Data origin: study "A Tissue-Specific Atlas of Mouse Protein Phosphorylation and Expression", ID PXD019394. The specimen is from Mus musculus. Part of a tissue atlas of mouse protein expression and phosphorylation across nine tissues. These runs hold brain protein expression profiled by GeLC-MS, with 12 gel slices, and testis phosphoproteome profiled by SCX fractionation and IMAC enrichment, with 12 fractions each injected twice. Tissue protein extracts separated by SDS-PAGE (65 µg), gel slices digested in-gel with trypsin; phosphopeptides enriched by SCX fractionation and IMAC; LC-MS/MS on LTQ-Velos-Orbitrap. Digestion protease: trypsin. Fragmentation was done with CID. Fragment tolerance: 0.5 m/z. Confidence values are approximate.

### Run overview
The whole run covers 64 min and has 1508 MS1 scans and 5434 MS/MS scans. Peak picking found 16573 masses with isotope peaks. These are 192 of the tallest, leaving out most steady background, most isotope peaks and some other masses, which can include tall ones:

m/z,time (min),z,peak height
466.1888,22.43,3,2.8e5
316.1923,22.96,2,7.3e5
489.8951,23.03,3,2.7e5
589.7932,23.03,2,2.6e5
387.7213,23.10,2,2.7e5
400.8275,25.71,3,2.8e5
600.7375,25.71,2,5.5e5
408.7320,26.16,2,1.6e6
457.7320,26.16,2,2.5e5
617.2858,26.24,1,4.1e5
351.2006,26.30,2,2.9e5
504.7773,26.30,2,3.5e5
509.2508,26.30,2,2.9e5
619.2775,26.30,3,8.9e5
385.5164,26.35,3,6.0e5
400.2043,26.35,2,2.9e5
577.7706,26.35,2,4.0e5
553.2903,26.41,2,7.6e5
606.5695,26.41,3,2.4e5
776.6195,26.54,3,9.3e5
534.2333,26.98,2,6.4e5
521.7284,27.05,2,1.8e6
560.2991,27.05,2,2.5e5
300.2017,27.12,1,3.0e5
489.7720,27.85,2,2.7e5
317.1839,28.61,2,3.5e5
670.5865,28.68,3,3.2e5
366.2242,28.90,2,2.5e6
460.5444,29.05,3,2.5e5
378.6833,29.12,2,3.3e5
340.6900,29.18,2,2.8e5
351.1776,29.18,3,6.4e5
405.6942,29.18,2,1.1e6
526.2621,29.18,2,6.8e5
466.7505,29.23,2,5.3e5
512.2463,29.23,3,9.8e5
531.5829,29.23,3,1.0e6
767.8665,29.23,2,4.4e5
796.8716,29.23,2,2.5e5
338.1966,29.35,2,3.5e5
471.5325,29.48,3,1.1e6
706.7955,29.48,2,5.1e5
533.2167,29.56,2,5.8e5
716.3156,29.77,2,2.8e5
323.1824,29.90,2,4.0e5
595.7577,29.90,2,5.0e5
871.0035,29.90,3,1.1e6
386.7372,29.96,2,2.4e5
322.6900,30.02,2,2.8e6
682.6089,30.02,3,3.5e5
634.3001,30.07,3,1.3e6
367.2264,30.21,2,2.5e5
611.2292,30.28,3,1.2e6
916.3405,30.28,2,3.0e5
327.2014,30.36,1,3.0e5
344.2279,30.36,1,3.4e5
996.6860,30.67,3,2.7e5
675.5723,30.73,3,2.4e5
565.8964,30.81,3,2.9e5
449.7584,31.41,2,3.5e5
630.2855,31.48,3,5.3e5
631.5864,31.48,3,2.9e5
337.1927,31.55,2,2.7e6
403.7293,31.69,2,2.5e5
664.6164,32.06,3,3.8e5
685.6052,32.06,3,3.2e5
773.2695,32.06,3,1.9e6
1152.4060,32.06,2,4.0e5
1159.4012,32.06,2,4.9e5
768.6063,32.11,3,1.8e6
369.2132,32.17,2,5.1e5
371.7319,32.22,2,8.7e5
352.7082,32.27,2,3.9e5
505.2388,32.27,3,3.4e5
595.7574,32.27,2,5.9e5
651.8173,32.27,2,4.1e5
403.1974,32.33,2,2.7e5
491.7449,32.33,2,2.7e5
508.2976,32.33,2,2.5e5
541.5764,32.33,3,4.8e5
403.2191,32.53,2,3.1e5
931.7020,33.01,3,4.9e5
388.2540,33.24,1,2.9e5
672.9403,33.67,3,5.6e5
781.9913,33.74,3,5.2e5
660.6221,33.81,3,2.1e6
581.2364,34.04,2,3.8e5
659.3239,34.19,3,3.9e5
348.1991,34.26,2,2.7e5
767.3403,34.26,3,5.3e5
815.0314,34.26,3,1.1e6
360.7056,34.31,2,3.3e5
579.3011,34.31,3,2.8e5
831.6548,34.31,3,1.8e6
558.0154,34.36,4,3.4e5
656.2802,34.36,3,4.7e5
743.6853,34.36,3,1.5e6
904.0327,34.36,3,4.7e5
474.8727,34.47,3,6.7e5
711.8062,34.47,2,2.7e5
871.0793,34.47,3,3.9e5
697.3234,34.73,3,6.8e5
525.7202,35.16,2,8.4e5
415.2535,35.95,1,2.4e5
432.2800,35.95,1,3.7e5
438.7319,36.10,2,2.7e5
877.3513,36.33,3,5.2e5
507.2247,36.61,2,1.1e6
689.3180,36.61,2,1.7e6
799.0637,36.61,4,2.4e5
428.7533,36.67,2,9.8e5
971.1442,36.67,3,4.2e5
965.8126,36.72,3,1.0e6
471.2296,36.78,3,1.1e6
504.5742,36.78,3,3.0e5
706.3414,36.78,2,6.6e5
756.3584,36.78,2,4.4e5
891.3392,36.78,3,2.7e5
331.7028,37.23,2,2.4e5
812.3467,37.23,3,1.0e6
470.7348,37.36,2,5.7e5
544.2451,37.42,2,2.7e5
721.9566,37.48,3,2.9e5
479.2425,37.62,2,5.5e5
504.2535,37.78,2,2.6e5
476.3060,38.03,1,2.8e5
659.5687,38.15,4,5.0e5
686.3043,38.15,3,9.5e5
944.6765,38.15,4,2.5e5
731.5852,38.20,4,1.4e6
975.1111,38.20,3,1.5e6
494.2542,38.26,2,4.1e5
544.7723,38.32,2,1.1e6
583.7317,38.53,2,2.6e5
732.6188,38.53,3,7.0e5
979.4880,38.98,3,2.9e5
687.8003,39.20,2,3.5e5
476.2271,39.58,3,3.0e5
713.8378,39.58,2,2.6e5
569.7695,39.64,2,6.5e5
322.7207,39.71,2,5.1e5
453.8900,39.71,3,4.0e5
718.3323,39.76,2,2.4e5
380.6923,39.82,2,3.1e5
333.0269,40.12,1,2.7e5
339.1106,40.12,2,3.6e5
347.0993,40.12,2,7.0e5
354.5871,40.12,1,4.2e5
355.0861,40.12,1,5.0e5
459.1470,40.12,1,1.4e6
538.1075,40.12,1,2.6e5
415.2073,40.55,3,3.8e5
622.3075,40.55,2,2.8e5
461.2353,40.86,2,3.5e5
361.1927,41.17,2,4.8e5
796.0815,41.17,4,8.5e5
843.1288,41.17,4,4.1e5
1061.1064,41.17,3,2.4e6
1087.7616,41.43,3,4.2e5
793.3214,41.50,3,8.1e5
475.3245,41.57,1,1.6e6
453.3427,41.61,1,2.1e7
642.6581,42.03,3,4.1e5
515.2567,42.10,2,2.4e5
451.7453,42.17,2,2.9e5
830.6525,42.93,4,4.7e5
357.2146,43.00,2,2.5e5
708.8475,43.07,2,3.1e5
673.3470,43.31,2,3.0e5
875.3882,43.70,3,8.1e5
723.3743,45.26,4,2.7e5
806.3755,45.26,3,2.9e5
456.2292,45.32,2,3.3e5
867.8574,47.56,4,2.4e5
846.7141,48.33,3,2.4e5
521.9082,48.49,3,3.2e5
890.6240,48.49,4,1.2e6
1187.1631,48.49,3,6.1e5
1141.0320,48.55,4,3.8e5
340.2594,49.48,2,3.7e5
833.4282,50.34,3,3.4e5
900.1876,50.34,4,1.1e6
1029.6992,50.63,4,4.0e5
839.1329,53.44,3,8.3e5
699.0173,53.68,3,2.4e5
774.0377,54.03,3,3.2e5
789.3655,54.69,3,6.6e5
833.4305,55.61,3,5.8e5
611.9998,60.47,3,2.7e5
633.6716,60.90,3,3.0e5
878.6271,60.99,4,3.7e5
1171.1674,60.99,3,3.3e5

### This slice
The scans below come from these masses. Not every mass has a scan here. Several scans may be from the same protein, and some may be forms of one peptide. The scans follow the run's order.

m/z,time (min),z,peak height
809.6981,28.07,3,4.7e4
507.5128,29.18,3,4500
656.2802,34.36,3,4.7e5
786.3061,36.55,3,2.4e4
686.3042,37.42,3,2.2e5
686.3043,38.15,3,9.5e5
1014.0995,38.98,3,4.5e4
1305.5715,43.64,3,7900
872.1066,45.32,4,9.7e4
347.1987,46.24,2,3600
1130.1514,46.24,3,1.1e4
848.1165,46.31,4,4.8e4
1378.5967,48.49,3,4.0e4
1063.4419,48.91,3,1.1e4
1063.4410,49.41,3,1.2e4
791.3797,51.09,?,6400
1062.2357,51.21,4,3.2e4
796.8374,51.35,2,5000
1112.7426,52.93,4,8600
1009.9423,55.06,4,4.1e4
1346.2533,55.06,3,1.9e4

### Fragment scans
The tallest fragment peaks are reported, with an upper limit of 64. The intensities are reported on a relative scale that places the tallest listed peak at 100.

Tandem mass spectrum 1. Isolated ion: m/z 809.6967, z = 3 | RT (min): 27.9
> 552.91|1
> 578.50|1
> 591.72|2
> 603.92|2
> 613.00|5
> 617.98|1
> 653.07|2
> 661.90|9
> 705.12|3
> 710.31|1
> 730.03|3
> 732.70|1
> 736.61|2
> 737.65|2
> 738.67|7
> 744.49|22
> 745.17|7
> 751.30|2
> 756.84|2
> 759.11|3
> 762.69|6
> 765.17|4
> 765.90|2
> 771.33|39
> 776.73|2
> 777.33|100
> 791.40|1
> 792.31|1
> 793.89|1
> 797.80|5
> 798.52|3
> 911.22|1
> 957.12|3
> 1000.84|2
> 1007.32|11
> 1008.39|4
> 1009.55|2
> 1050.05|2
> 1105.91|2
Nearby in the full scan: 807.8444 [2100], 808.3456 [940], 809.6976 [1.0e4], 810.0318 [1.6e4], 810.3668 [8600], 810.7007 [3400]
Suggested sequence: SIQS[Phospho]VKTSRDAS[Phospho]PSSSSAVASSK, 20% or SIQSVKTS[Phospho]RDAS[Phospho]PSSSSAVASSK, 15% or SIQSVKT[Phospho]SRDAS[Phospho]PSSSSAVASSK, 5% or S[Phospho]IQSVKTSRDAS[Phospho]PSSSSAVASSK, 5%
Protein: Periphilin-1 (Pphln1, Q8K2H1), if the peptide is right
Peak annotations under the best match: b12-H3PO4^2 (661.90), p-H3PO4^3 (777.33), y11 (1007.32), y11+i (1008.39)

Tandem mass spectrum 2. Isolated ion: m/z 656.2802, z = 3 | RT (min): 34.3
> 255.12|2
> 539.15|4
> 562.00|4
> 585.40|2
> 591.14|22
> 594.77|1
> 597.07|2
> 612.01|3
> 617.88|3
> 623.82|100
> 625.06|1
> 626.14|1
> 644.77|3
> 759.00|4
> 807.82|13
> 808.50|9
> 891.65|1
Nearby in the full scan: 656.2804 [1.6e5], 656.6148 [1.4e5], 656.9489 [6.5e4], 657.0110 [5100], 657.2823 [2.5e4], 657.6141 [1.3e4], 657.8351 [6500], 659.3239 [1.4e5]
Suggested sequence: GQS[Phospho]PRISETS[Phospho]AMC[Carbamidomethyl]VRK, 40% or GQS[Phospho]PRIS[Phospho]ETSAMC[Carbamidomethyl]VRK, 30% or GQS[Phospho]PRISET[Phospho]SAMC[Carbamidomethyl]VRK, 15%
Protein: Synaptonemal complex protein 2 (Sycp2, Q9CUU3)
Peak annotations under the best match: b3-H3PO4 (255.12), y13^3 (539.15), p-H3PO4^3 (623.82), y13-H3PO4^2 (759.00), y13^2 (807.82)

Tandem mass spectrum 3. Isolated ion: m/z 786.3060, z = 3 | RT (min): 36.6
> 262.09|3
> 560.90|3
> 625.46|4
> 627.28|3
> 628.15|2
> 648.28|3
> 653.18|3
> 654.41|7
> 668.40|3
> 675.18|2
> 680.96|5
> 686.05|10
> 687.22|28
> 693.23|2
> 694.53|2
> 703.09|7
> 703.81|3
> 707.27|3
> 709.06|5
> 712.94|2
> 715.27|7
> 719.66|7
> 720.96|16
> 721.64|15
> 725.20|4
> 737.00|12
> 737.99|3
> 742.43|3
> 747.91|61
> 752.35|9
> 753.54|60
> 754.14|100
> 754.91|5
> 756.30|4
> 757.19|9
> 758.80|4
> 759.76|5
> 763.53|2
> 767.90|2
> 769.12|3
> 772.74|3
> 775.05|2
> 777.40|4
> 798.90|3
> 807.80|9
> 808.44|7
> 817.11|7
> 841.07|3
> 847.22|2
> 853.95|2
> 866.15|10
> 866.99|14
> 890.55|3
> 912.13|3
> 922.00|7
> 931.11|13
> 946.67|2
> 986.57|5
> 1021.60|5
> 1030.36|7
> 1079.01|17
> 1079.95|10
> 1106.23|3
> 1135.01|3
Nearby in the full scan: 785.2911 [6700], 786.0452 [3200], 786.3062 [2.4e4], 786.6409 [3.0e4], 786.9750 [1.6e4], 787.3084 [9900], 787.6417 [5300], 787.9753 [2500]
Suggested sequence: SLS[Phospho]EEVESS[Phospho]EGEEHPGMHVK, 50% or SLS[Phospho]EEVES[Phospho]SEGEEHPGMHVK, 40% or S[Phospho]LSEEVESS[Phospho]EGEEHPGMHVK, 5%
Protein: A kinase anchor protein 11 (Akap11, E9Q777)
Peak annotations under the best match: y10^2 (560.90), y11^2 (625.46), b6-H3PO4 (627.28), y6 (668.40), y18-H3PO4^3 (687.22), b6-H2O (707.27), b6 (725.20), y13^2 (752.35), p-H3PO4^3 (754.14), b7-H3PO4 (756.30), y14-H2O^2 (807.80), y15^2 (866.15), y16^2 (931.11), y18^2 (1079.01)

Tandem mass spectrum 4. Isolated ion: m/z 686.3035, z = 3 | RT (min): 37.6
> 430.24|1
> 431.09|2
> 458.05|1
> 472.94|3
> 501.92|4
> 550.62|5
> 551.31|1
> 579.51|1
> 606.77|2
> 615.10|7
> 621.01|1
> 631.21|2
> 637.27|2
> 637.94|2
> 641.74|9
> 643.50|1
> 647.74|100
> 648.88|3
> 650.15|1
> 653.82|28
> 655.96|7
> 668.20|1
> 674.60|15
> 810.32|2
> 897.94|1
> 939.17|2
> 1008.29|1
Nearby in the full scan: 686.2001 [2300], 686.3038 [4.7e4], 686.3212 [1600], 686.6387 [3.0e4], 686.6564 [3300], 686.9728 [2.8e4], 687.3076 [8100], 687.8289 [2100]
Suggested sequence: EGNHAAS[Phospho]PLSLSS[Phospho]EKIEK, 35% or EGNHAAS[Phospho]PLSLS[Phospho]SEKIEK, 30% or EGNHAAS[Phospho]PLS[Phospho]LSSEKIEK, 25%
Protein: Synaptonemal complex protein 2 (Sycp2, Q9CUU3)
Peak annotations under the best match: y9-H3PO4^2 (501.92), y9^2 (550.62), p-H3PO4^3 (653.82), y11^2 (655.96), y14^2 (810.32)

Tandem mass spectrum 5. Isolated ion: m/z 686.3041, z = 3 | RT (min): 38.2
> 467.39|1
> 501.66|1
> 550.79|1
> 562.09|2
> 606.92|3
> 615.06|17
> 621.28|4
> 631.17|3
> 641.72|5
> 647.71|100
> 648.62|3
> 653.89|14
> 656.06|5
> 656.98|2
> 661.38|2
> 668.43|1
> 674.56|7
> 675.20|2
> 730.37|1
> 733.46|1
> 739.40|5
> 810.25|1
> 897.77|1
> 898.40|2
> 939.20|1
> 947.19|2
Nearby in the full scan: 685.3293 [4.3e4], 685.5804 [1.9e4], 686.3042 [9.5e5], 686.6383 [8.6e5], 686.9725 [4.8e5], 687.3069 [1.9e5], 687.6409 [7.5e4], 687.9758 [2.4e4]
Suggested sequence: EGNHAAS[Phospho]PLS[Phospho]LSSEKIEK, 65% or EGNHAAS[Phospho]PLSLS[Phospho]SEKIEK, 15%
Protein: Synaptonemal complex protein 2 (Sycp2, Q9CUU3)
Peak annotations under the best match: y11-H3PO4^2 (606.92), y11^2 (656.06), y12^2 (739.40)

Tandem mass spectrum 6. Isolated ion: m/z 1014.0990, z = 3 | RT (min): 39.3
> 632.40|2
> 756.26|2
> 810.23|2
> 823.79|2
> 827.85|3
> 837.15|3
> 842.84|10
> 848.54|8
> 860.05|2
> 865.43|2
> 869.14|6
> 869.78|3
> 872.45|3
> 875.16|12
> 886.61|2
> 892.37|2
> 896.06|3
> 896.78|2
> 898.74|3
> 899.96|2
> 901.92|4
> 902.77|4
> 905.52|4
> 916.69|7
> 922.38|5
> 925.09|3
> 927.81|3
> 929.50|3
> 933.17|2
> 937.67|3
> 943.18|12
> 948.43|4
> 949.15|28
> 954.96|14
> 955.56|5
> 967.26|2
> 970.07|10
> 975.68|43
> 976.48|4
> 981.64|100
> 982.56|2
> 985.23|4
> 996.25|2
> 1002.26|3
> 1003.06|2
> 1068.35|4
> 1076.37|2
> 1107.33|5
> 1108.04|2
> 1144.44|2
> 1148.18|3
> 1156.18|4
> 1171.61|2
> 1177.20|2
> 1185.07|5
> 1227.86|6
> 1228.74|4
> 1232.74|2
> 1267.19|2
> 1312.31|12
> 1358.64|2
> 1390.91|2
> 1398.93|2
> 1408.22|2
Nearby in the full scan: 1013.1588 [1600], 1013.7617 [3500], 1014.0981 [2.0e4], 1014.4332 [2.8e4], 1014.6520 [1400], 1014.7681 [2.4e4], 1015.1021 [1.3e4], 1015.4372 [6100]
Suggested sequence: SYS[Phospho]PASGPPFS[Phospho]PRHT[Phospho]PTKNNSVVNMK, 30% or S[Phospho]YSPASGPPFS[Phospho]PRHT[Phospho]PTKNNSVVNMK, 20% or SYS[Phospho]PASGPPFS[Phospho]PRHTPT[Phospho]KNNSVVNMK, 15% or S[Phospho]YSPASGPPFS[Phospho]PRHTPT[Phospho]KNNSVVNMK, 10%
Protein: Synaptonemal complex protein 2 (Sycp2, Q9CUU3), if the peptide is right
Peak annotations under the best match: y22^3 (842.84), y23^3 (875.16), y15^2 (901.92), b17-H3PO4^2 (955.56), p-H3PO4^3 (981.64), b18^2 (1068.35), y19^2 (1156.18), y23^2 (1312.31)

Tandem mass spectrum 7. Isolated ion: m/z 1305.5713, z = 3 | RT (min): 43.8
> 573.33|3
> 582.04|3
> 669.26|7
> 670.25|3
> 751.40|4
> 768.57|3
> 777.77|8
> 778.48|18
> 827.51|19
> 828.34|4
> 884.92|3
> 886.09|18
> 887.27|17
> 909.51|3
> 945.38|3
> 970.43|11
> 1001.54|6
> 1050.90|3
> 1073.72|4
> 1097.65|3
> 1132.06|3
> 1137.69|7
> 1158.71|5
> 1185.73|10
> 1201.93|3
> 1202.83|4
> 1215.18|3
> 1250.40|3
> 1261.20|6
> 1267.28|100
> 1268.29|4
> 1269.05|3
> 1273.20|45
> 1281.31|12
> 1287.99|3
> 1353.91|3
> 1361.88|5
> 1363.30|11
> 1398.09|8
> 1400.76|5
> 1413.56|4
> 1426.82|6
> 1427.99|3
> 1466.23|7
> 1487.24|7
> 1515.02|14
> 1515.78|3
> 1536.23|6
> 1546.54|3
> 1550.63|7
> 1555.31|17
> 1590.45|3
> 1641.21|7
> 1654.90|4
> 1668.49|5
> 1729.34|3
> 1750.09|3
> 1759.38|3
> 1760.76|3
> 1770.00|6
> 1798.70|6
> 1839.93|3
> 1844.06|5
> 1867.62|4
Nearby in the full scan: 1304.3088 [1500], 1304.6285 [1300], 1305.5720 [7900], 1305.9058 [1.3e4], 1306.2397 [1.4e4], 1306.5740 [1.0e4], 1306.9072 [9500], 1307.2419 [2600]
Suggested sequence: ELSSGQDVAHS[Phospho]PQESALC[Carbamidomethyl]GLDVPGGEAAADGGHC[Carbamidomethyl]LSQK, 65% or ELSSGQDVAHSPQES[Phospho]ALC[Carbamidomethyl]GLDVPGGEAAADGGHC[Carbamidomethyl]LSQK, 10% or ELS[Phospho]SGQDVAHSPQESALC[Carbamidomethyl]GLDVPGGEAAADGGHC[Carbamidomethyl]LSQK, 10% or ELSS[Phospho]GQDVAHSPQESALC[Carbamidomethyl]GLDVPGGEAAADGGHC[Carbamidomethyl]LSQK, 5%
Protein: RNA N(6)-adenosine-methyltransferase METTL16 (Mettl16, Q9CQG2)
Peak annotations under the best match: y16^2 (777.77), y17^2 (827.51), y18^2 (884.92), y8 (886.09), y20^2 (970.43), y9 (1001.54), b22-H3PO4^2 (1132.06), y24^2 (1185.73), p-H3PO4^3 (1273.20), y14 (1400.76), y29^2 or b30^2 (1515.02), b17-H2O (1798.70)

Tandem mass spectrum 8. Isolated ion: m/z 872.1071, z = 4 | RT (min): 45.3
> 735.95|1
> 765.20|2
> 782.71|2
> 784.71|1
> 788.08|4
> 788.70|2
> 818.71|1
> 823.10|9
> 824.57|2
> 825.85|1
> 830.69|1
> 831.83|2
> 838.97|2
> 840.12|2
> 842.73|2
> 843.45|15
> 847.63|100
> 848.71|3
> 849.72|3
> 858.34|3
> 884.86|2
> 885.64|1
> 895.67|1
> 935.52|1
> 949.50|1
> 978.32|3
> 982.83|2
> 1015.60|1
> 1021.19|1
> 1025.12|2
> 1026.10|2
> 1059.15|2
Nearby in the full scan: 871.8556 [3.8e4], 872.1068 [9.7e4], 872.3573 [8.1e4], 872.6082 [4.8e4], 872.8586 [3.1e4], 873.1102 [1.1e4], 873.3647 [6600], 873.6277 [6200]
Suggested sequence: M[Oxidation]YLEDDELS[Phospho]NS[Phospho]NEAEVEEAEEREHLLSK selected as M+1, 40% or M[Oxidation]YLEDDELS[Phospho]NSNEAEVEEAEEREHLLS[Phospho]K selected as M+1, 10% or M[Oxidation]YLEDDELSNS[Phospho]NEAEVEEAEEREHLLS[Phospho]K selected as M+1, 10%
Protein: Synaptonemal complex protein 2 (Sycp2, Q9CUU3), if the peptide is right
Peak annotations under the best match: p-H3PO4^4 (847.63)

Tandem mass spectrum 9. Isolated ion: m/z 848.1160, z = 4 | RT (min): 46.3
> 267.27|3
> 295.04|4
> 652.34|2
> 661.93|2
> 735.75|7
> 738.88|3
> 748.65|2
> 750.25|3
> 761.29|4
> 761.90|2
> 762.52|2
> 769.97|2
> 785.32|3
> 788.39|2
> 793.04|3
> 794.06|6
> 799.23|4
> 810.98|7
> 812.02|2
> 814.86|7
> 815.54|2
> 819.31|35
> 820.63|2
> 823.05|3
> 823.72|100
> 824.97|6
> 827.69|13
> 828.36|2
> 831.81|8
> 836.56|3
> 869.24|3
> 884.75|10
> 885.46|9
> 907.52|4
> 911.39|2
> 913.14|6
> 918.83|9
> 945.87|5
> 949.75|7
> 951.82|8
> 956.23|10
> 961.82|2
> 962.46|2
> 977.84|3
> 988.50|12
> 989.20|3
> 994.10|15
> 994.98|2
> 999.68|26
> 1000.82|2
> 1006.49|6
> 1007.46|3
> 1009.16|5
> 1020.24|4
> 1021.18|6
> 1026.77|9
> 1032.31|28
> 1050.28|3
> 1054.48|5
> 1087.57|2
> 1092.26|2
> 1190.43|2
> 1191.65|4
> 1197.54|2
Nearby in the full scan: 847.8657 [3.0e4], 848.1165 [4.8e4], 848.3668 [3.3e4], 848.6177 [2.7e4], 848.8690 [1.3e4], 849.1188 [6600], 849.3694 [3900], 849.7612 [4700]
Suggested sequence: MYLEDDELS[Phospho]NSNEAEVEEAEEREHLLSK selected as M+1, 60% or MYLEDDELSNS[Phospho]NEAEVEEAEEREHLLSK selected as M+1, 25%
Protein: Synaptonemal complex protein 2 (Sycp2, Q9CUU3)
Peak annotations under the best match: b2 (295.04), b5 (652.34), p-H3PO4^4 (823.72), y15^2 (884.75), y24-H3PO4^3 (918.83), y25-H2O^3 (988.50), y26-H3PO4^3 (999.68), y17^2 (1006.49), y26^3 (1032.31)

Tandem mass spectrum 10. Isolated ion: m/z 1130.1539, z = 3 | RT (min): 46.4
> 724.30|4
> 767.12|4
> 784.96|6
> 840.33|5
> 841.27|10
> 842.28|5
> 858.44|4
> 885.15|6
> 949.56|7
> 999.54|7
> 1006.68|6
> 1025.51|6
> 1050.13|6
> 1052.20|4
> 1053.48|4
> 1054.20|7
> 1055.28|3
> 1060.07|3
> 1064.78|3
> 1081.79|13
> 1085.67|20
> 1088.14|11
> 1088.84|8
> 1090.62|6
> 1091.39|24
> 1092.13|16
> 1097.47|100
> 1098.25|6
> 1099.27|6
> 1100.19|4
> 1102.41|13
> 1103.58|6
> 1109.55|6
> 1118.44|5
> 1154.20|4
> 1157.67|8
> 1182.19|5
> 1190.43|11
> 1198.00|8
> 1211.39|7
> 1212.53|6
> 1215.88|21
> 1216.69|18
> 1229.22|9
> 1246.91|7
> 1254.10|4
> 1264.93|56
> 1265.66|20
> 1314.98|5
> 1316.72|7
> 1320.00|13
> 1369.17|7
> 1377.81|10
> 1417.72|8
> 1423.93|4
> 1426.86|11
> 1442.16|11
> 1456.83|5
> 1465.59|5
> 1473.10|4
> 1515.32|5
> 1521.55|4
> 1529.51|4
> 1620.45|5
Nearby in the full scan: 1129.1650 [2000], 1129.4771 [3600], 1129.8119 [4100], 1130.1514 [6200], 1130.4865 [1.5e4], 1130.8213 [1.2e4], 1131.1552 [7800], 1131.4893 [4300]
Suggested sequence: MYLEDDELS[Phospho]NSNEAEVEEAEEREHLLSK, 60% or MYLEDDELSNS[Phospho]NEAEVEEAEEREHLLSK, 35%
Protein: Synaptonemal complex protein 2 (Sycp2, Q9CUU3)
Peak annotations under the best match: y15^2 (885.15), y16^2 (949.56), y17^2 (1006.68), y18^2 (1050.13), b27^3 (1081.79), p-H3PO4^3 (1097.47), y20^2 (1190.43), y21-H3PO4^2 (1198.00), b21^2 (1254.10), y23-H3PO4^2 (1320.00), y23^2 (1369.17), y24-H3PO4^2 (1377.81), y24-H2O^2 (1417.72), y24^2 (1426.86), y25-H3PO4^2 (1442.16), b26-H3PO4^2 (1529.51)

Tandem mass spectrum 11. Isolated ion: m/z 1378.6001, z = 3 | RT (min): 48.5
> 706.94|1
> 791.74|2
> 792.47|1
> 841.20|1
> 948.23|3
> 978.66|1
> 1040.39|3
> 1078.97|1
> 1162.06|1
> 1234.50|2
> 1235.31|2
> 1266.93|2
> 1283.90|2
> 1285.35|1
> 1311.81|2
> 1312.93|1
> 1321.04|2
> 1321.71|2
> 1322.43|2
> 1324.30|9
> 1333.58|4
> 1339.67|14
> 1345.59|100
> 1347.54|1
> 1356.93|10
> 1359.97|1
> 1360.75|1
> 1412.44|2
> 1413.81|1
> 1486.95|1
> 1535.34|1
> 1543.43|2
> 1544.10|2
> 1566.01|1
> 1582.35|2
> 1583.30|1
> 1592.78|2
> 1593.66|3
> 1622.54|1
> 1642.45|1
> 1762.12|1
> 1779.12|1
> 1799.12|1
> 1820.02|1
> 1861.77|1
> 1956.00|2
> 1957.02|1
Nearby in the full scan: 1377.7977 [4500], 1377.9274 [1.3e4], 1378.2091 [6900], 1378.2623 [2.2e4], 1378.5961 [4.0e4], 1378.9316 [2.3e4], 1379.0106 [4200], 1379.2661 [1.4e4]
Suggested sequence: none found

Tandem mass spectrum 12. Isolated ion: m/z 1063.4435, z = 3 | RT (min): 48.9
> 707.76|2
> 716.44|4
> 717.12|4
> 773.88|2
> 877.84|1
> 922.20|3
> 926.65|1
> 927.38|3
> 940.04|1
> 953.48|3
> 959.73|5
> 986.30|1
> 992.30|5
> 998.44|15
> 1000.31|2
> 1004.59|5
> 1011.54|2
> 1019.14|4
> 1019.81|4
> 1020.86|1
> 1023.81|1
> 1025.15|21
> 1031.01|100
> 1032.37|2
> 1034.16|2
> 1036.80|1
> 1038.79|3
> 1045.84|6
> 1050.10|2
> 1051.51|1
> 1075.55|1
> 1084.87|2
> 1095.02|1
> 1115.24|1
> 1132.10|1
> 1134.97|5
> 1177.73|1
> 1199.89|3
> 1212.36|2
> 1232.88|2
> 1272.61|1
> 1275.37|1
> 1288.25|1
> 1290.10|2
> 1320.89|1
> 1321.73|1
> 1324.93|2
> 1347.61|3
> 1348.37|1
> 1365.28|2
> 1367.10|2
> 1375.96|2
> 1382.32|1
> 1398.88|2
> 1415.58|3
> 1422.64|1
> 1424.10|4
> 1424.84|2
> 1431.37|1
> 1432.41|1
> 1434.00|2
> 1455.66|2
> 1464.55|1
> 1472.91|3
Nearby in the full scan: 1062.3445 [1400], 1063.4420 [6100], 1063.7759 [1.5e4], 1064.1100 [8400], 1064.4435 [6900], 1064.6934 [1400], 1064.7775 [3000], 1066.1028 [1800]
Suggested sequence: TLLS[Phospho]DT[Phospho]ETEC[Carbamidomethyl]GC[Carbamidomethyl]DDSKTDISWLKEPK, 45% or T[Phospho]LLSDT[Phospho]ETEC[Carbamidomethyl]GC[Carbamidomethyl]DDSKTDISWLKEPK, 30% or T[Phospho]LLS[Phospho]DTETEC[Carbamidomethyl]GC[Carbamidomethyl]DDSKTDISWLKEPK, 15%
Protein: Synaptonemal complex protein 2 (Sycp2, Q9CUU3)
Peak annotations under the best match: y12^2 (716.44), y13^2 (773.88), y24^3 (992.30), p-H3PO4^3 (1031.01), b18-H3PO4^2 (1045.84), y19^2 (1134.97), y22^2 (1347.61), b24-H3PO4^2 (1424.10)

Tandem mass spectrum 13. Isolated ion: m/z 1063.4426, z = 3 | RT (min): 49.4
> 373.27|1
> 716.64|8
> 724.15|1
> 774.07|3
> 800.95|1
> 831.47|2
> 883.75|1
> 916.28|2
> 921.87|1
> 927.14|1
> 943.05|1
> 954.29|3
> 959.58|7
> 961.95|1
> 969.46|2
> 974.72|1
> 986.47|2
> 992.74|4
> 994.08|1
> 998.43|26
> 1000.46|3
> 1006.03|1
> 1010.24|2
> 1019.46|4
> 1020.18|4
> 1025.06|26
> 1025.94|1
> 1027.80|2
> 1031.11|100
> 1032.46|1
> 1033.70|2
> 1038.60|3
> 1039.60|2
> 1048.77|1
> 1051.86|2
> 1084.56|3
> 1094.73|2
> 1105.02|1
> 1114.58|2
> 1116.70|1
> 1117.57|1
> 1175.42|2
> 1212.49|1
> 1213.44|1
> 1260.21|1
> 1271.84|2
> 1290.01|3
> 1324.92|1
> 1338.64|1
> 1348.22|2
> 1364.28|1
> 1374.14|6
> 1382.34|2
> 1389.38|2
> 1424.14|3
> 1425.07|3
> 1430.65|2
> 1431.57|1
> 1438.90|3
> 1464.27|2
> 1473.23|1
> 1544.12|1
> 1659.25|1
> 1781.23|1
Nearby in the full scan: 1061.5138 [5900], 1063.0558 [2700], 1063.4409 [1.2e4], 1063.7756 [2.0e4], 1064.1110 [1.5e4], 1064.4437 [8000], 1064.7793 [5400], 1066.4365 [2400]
Suggested sequence: TLLS[Phospho]DTET[Phospho]EC[Carbamidomethyl]GC[Carbamidomethyl]DDSKTDISWLKEPK, 40% or TLLS[Phospho]DT[Phospho]ETEC[Carbamidomethyl]GC[Carbamidomethyl]DDSKTDISWLKEPK, 40% or TLLSDT[Phospho]ET[Phospho]EC[Carbamidomethyl]GC[Carbamidomethyl]DDSKTDISWLKEPK, 10%
Protein: Synaptonemal complex protein 2 (Sycp2, Q9CUU3)
Peak annotations under the best match: y12^2 (716.64), y13^2 (774.07), y14^2 (831.47), y24-H3PO4^3 (959.58), y8 (1000.46), y17^2 (1020.18), p-H3PO4^3 (1031.11), y18^2 (1084.56), b18^2 (1094.73), y21^2 (1290.01), y23-H3PO4^2 (1382.34), b24-H3PO4^2 (1424.14), y24-H3PO4^2 (1438.90)

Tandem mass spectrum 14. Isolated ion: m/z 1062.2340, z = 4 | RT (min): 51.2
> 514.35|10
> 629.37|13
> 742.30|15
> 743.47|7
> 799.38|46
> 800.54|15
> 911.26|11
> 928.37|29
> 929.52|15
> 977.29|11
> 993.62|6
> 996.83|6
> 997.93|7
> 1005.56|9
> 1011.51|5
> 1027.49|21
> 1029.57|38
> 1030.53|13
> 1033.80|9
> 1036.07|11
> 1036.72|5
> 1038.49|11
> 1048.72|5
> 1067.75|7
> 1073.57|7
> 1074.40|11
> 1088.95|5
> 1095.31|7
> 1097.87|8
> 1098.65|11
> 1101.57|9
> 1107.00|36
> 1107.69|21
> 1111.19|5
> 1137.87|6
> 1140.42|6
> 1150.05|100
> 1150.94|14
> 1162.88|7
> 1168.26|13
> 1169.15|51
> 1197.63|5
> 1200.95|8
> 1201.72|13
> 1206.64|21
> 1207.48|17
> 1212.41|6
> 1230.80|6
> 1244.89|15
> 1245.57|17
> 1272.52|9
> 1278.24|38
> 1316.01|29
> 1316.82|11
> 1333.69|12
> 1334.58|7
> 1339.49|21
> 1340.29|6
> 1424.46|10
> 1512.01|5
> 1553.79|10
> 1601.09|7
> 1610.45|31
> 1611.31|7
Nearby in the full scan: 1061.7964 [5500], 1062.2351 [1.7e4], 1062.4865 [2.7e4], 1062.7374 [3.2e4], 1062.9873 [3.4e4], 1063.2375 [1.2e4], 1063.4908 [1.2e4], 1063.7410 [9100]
Suggested sequence: TEPGTATNHQGLPS[Phospho]MDSEVLEMSPEKSDGIVEGIDVNGPK, 30% or TEPGTATNHQGLPSMDS[Phospho]EVLEMSPEKSDGIVEGIDVNGPK, 30% or TEPGTATNHQGLPSMDSEVLEMS[Phospho]PEKSDGIVEGIDVNGPK, 20%
Protein: UBX domain-containing protein 7 (Ubxn7, Q6P5G6), if the peptide is right
Peak annotations under the best match: y5 or y10^2 (514.35), y6 (629.37), y7 (742.30), y7+i (743.47), y8 (799.38), y8+i (800.54), y9 (928.37), y9+i (929.52), y10 (1027.49), b29^3 (1036.07), b20^2 (1073.57), b21-H3PO4^2 (1088.95), y21-H2O^2 (1098.65), y21^2 (1107.69), b21^2 (1137.87), y11 (1140.42), b32^3 (1150.05), b33^3 (1169.15), y12 (1197.63), b34^3 (1206.64), b35^3 (1244.89), b36^3 (1278.24), b37^3 (1316.01), y38^3 (1339.49), b26^2 (1424.46), b29^2 (1553.79), b30-H2O^2 (1601.09), b30^2 (1610.45)

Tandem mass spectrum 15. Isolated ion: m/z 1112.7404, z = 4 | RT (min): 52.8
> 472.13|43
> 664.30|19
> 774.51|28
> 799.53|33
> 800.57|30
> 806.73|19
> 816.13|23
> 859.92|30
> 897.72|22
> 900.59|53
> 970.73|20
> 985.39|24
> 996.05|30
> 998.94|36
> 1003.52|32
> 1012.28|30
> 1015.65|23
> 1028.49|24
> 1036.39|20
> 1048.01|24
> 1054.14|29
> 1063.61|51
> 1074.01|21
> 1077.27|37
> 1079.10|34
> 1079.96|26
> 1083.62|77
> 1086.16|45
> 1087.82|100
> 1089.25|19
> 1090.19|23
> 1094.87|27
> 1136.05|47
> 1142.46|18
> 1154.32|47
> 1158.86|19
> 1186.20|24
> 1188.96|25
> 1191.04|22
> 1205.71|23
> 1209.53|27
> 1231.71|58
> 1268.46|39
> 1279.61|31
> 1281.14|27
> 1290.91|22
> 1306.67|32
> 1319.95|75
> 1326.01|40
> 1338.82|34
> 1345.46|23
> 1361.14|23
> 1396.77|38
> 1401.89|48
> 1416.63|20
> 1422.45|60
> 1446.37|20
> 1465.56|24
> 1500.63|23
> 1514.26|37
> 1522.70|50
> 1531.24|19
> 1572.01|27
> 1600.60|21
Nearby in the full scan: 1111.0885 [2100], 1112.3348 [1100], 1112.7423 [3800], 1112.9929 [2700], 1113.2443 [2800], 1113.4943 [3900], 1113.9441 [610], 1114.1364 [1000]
Suggested sequence: NTT[Phospho]VC[Carbamidomethyl]EISSGDETS[Phospho]DIDRPGGQKLPLIVIDDDDDGSPDLK selected as M+1, 10% or NTT[Phospho]VC[Carbamidomethyl]EISS[Phospho]GDETSDIDRPGGQKLPLIVIDDDDDGSPDLK selected as M+1, 10% or NT[Phospho]TVC[Carbamidomethyl]EISSGDETS[Phospho]DIDRPGGQKLPLIVIDDDDDGSPDLK selected as M+1, 10% or NT[Phospho]TVC[Carbamidomethyl]EISS[Phospho]GDETSDIDRPGGQKLPLIVIDDDDDGSPDLK selected as M+1, 10%
Protein: Germ cell nuclear acidic protein (Gcna, A0A1D9BZF0), if the peptide is right
Peak annotations under the best match: y4 (472.13), b8 (985.39), b27^3 (1015.65), y20^2 (1077.27), p-H3PO4^4 (1087.82), y22^2 (1154.32), b36^3 or b37-H3PO4^3 (1326.01), b38^3 (1396.77), b39-H3PO4^3 (1401.89), b27^2 (1522.70), b28^2 (1572.01)

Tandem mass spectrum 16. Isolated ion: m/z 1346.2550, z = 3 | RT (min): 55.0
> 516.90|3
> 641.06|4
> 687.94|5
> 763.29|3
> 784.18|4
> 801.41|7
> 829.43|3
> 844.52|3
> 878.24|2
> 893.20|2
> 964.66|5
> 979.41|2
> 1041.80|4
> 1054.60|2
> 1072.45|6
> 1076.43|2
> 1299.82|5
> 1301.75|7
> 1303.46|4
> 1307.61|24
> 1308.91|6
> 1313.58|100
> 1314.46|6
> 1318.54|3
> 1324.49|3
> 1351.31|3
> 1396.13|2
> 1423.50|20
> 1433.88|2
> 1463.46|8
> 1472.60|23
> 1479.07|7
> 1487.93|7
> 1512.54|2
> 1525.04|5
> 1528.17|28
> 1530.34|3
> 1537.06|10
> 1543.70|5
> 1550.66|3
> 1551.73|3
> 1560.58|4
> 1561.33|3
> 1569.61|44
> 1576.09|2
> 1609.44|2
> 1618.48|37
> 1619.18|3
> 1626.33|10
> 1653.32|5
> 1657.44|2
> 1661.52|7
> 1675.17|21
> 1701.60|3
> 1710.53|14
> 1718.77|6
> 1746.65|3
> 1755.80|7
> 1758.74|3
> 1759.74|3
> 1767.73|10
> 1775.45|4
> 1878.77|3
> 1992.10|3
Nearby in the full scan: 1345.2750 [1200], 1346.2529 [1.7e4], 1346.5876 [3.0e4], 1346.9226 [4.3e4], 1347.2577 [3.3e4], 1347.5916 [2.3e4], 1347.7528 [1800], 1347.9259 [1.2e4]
Suggested sequence: FEIINAIYEPTEEEC[Carbamidomethyl]EWKPDEEDEVS[Phospho]EELKEK, 99%
Protein: Nucleosome assembly protein 1-like 1 (Nap1l1, P28656)
Peak annotations: b7 (801.41), y14-H3PO4^2 (829.43), y7-H3PO4 (844.52), b8 (964.66), y9-H3PO4 (1072.45), p-H3PO4^3 (1313.58), y21-H3PO4^2 (1324.49), y23^2 (1472.60), y24-H2O^2 (1528.17), y24^2 (1537.06), y12 (1543.70), y13-H3PO4 (1560.58), y25-H3PO4^2 (1569.61), y25^2 (1618.48), y26-H3PO4^2 (1626.33), y26^2 (1675.17), y27^2 (1710.53), y28-H3PO4^2 (1718.77), y14 (1755.80), y28^2 (1767.73), y29-H3PO4^2 (1775.45)

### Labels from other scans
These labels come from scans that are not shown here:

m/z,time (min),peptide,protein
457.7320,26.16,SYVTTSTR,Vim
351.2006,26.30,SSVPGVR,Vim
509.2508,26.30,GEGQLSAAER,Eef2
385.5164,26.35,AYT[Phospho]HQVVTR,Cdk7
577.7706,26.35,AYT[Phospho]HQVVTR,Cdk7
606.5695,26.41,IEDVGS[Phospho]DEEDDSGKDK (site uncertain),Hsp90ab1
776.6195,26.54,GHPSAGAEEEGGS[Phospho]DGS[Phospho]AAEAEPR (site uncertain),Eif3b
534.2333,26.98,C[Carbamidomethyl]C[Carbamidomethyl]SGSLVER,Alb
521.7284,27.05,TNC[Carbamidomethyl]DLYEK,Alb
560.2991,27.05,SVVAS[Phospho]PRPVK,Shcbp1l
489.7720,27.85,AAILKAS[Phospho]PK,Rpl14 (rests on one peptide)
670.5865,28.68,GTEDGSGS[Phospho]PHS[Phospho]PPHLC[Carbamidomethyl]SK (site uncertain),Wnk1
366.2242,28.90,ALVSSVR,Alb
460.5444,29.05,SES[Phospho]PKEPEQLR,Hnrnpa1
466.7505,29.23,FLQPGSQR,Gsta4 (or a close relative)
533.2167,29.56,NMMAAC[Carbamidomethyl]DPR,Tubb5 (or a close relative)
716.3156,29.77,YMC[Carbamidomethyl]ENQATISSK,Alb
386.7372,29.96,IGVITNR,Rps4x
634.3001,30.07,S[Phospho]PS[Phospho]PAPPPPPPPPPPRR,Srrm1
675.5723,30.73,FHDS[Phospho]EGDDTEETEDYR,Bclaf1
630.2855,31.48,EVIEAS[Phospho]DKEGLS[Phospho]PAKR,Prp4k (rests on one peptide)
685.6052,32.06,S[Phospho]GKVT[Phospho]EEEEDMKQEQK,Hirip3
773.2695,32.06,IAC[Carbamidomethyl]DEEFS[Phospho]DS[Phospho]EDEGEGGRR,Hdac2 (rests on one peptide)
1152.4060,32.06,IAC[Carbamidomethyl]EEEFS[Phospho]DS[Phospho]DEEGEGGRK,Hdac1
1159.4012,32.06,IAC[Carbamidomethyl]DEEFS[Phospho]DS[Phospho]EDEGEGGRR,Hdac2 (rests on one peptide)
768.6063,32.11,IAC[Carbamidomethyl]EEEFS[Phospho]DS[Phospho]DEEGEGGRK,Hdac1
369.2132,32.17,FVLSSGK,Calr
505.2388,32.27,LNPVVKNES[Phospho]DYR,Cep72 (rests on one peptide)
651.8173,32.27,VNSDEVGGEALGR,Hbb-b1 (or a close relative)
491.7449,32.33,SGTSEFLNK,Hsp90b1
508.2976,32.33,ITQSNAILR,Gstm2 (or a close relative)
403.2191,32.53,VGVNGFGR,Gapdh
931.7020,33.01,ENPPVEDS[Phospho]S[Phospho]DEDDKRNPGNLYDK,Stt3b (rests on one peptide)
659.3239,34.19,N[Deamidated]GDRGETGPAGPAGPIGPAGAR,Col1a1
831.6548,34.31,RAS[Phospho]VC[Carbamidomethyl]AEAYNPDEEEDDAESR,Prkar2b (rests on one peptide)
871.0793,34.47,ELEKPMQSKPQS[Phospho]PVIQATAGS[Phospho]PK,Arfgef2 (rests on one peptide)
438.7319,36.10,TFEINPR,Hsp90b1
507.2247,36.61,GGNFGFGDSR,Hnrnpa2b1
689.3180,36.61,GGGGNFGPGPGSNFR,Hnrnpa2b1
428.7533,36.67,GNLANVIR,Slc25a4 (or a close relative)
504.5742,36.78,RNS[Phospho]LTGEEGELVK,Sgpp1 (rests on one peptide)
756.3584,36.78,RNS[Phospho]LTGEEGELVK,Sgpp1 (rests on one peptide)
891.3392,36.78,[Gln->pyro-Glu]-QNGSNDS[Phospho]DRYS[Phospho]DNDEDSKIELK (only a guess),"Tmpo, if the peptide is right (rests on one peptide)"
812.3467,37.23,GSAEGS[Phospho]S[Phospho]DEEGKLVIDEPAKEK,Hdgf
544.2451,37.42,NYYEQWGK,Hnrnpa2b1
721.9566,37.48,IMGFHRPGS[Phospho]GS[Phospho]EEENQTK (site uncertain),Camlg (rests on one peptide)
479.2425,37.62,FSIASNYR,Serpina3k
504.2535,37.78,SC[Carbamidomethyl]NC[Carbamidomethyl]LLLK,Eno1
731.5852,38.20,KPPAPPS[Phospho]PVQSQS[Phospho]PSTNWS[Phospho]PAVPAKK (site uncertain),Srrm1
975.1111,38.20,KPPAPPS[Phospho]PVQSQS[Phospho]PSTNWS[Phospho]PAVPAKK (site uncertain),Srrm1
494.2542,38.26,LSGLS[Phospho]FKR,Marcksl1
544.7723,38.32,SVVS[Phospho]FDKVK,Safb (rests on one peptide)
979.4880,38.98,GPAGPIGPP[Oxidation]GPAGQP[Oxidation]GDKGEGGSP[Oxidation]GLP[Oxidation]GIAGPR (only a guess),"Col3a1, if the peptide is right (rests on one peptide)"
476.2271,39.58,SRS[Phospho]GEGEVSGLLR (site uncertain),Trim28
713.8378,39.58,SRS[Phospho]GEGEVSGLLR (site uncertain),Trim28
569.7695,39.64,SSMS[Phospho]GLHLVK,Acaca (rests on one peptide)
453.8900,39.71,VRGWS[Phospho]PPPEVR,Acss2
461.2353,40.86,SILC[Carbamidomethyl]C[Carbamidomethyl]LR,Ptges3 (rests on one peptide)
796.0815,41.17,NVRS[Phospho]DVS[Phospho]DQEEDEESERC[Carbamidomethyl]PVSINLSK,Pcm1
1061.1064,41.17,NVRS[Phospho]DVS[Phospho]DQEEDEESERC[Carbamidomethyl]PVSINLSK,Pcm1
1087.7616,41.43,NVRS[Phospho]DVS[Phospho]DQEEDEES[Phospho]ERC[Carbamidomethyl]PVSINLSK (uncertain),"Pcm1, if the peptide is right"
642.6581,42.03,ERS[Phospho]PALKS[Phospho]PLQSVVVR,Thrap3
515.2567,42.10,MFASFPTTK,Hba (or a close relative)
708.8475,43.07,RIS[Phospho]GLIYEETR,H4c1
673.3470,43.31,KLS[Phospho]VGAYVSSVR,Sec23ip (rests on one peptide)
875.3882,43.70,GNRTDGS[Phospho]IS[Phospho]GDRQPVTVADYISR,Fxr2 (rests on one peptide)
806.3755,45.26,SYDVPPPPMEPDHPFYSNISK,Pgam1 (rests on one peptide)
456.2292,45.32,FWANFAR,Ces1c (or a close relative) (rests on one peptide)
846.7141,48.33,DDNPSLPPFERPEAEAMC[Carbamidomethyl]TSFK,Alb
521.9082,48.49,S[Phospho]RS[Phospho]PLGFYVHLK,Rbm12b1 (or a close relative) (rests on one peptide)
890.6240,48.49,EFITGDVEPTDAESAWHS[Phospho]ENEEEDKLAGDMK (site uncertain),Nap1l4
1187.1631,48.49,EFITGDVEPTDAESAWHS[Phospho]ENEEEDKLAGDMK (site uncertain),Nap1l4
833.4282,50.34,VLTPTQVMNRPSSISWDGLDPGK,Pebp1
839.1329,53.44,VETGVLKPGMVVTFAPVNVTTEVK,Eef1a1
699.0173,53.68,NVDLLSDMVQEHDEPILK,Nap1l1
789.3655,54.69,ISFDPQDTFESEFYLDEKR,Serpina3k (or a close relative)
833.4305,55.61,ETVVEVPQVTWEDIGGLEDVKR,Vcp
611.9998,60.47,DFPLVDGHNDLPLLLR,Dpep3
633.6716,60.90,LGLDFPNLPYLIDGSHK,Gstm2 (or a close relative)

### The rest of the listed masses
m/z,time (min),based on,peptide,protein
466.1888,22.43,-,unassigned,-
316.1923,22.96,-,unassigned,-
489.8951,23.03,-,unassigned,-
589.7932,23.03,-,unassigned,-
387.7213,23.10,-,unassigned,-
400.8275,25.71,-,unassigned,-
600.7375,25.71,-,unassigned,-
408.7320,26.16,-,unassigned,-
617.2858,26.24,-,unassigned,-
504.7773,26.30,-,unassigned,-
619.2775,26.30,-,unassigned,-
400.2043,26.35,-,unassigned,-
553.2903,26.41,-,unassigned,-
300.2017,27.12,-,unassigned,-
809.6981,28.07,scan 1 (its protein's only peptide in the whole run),SIQS[Phospho]VKTSRDAS[Phospho]PSSSSAVASSK (only a guess),"Pphln1, if the peptide is right (rests on one peptide)"
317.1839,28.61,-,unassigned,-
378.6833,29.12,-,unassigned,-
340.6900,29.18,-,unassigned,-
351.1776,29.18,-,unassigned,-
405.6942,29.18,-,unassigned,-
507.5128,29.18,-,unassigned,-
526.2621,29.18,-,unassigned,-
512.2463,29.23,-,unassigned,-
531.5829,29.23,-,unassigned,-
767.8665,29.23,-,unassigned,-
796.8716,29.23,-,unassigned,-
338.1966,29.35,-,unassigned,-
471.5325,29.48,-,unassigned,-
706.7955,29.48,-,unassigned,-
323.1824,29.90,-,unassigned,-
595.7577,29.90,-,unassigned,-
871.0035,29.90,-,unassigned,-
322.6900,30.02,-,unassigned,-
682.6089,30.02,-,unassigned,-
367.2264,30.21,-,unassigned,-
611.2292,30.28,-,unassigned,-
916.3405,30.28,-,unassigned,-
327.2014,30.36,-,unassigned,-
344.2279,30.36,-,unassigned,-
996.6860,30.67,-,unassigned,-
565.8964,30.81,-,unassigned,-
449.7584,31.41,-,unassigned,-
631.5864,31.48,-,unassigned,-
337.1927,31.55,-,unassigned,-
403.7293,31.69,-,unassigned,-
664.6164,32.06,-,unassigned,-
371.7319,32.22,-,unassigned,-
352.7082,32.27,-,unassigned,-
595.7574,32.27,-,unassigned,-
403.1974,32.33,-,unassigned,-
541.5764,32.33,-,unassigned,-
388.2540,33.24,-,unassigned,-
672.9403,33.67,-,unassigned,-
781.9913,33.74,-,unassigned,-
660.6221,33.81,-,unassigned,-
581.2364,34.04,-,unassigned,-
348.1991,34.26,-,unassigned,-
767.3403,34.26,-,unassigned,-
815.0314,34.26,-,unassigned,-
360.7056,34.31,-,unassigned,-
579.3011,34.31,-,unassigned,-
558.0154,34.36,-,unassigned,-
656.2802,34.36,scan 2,GQS[Phospho]PRISETS[Phospho]AMC[Carbamidomethyl]VRK (site uncertain),Sycp2
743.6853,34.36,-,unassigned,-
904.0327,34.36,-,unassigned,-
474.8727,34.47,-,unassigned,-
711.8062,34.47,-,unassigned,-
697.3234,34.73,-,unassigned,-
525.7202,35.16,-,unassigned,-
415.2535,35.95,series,"probably an ethoxylated polymer, in a series with steps of C2H4O",-
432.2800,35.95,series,"probably an ethoxylated polymer, in a series with steps of C2H4O",-
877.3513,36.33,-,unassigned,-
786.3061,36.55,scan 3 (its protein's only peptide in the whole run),SLS[Phospho]EEVESS[Phospho]EGEEHPGMHVK (site uncertain),Akap11 (rests on one peptide)
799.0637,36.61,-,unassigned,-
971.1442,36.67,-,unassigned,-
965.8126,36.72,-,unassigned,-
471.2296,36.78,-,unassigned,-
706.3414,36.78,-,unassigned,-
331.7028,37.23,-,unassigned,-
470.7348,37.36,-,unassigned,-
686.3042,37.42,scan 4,EGNHAAS[Phospho]PLSLSS[Phospho]EKIEK (site uncertain),Sycp2
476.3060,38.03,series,"probably an ethoxylated polymer, in a series with steps of C2H4O",-
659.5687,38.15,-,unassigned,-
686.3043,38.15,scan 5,EGNHAAS[Phospho]PLS[Phospho]LSSEKIEK (site uncertain),Sycp2
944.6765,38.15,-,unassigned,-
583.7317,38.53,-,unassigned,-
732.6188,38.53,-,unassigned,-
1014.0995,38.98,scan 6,SYS[Phospho]PASGPPFS[Phospho]PRHT[Phospho]PTKNNSVVNMK (only a guess),"Sycp2, if the peptide is right"
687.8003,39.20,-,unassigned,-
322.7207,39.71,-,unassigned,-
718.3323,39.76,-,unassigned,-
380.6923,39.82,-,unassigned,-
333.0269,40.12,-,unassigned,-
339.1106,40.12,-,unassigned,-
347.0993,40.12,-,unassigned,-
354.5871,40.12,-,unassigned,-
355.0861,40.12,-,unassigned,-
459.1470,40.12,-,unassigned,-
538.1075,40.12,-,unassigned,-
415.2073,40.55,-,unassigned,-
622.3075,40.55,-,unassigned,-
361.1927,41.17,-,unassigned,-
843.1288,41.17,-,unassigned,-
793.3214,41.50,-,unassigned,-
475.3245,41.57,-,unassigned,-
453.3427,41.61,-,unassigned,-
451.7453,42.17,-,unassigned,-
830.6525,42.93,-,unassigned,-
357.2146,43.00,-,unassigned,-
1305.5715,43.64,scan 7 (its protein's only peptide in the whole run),ELSSGQDVAHS[Phospho]PQESALC[Carbamidomethyl]GLDVPGGEAAADGGHC[Carbamidomethyl]LSQK (site uncertain),Mettl16 (rests on one peptide)
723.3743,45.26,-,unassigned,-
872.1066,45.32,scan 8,M[Oxidation]YLEDDELS[Phospho]NS[Phospho]NEAEVEEAEEREHLLSK selected as M+1 (only a guess),"Sycp2, if the peptide is right"
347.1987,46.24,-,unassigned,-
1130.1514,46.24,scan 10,MYLEDDELS[Phospho]NSNEAEVEEAEEREHLLSK (site uncertain),Sycp2
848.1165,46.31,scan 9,MYLEDDELS[Phospho]NSNEAEVEEAEEREHLLSK selected as M+1 (site uncertain),Sycp2
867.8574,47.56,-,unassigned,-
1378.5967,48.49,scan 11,unassigned,-
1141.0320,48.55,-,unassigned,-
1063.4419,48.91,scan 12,TLLS[Phospho]DT[Phospho]ETEC[Carbamidomethyl]GC[Carbamidomethyl]DDSKTDISWLKEPK (site uncertain),Sycp2
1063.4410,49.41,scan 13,TLLS[Phospho]DTET[Phospho]EC[Carbamidomethyl]GC[Carbamidomethyl]DDSKTDISWLKEPK (site uncertain),Sycp2
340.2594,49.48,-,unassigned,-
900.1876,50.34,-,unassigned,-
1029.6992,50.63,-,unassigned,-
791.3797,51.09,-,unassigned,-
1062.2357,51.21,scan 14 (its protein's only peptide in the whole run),TEPGTATNHQGLPS[Phospho]MDSEVLEMSPEKSDGIVEGIDVNGPK (only a guess),"Ubxn7, if the peptide is right (rests on one peptide)"
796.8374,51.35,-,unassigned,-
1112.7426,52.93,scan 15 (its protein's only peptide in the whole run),NTT[Phospho]VC[Carbamidomethyl]EISSGDETS[Phospho]DIDRPGGQKLPLIVIDDDDDGSPDLK selected as M+1 (only a guess),"Gcna, if the peptide is right (rests on one peptide)"
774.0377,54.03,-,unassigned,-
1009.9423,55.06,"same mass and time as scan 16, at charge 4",FEIINAIYEPTEEEC[Carbamidomethyl]EWKPDEEDEVS[Phospho]EELKEK,Nap1l1
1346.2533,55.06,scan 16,FEIINAIYEPTEEEC[Carbamidomethyl]EWKPDEEDEVS[Phospho]EELKEK,Nap1l1
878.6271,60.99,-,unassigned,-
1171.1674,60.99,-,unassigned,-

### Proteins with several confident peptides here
- Scans 2, 4, 5, 9, 10, 12 and 13: 4 peptides of Synaptonemal complex protein 2 (Sycp2, Q9CUU3). These scans cover residues 911-936, 1138-1153, 1226-1243 and 1267-1294 of its 1500 residues. Scans 6 and 8 may belong here too.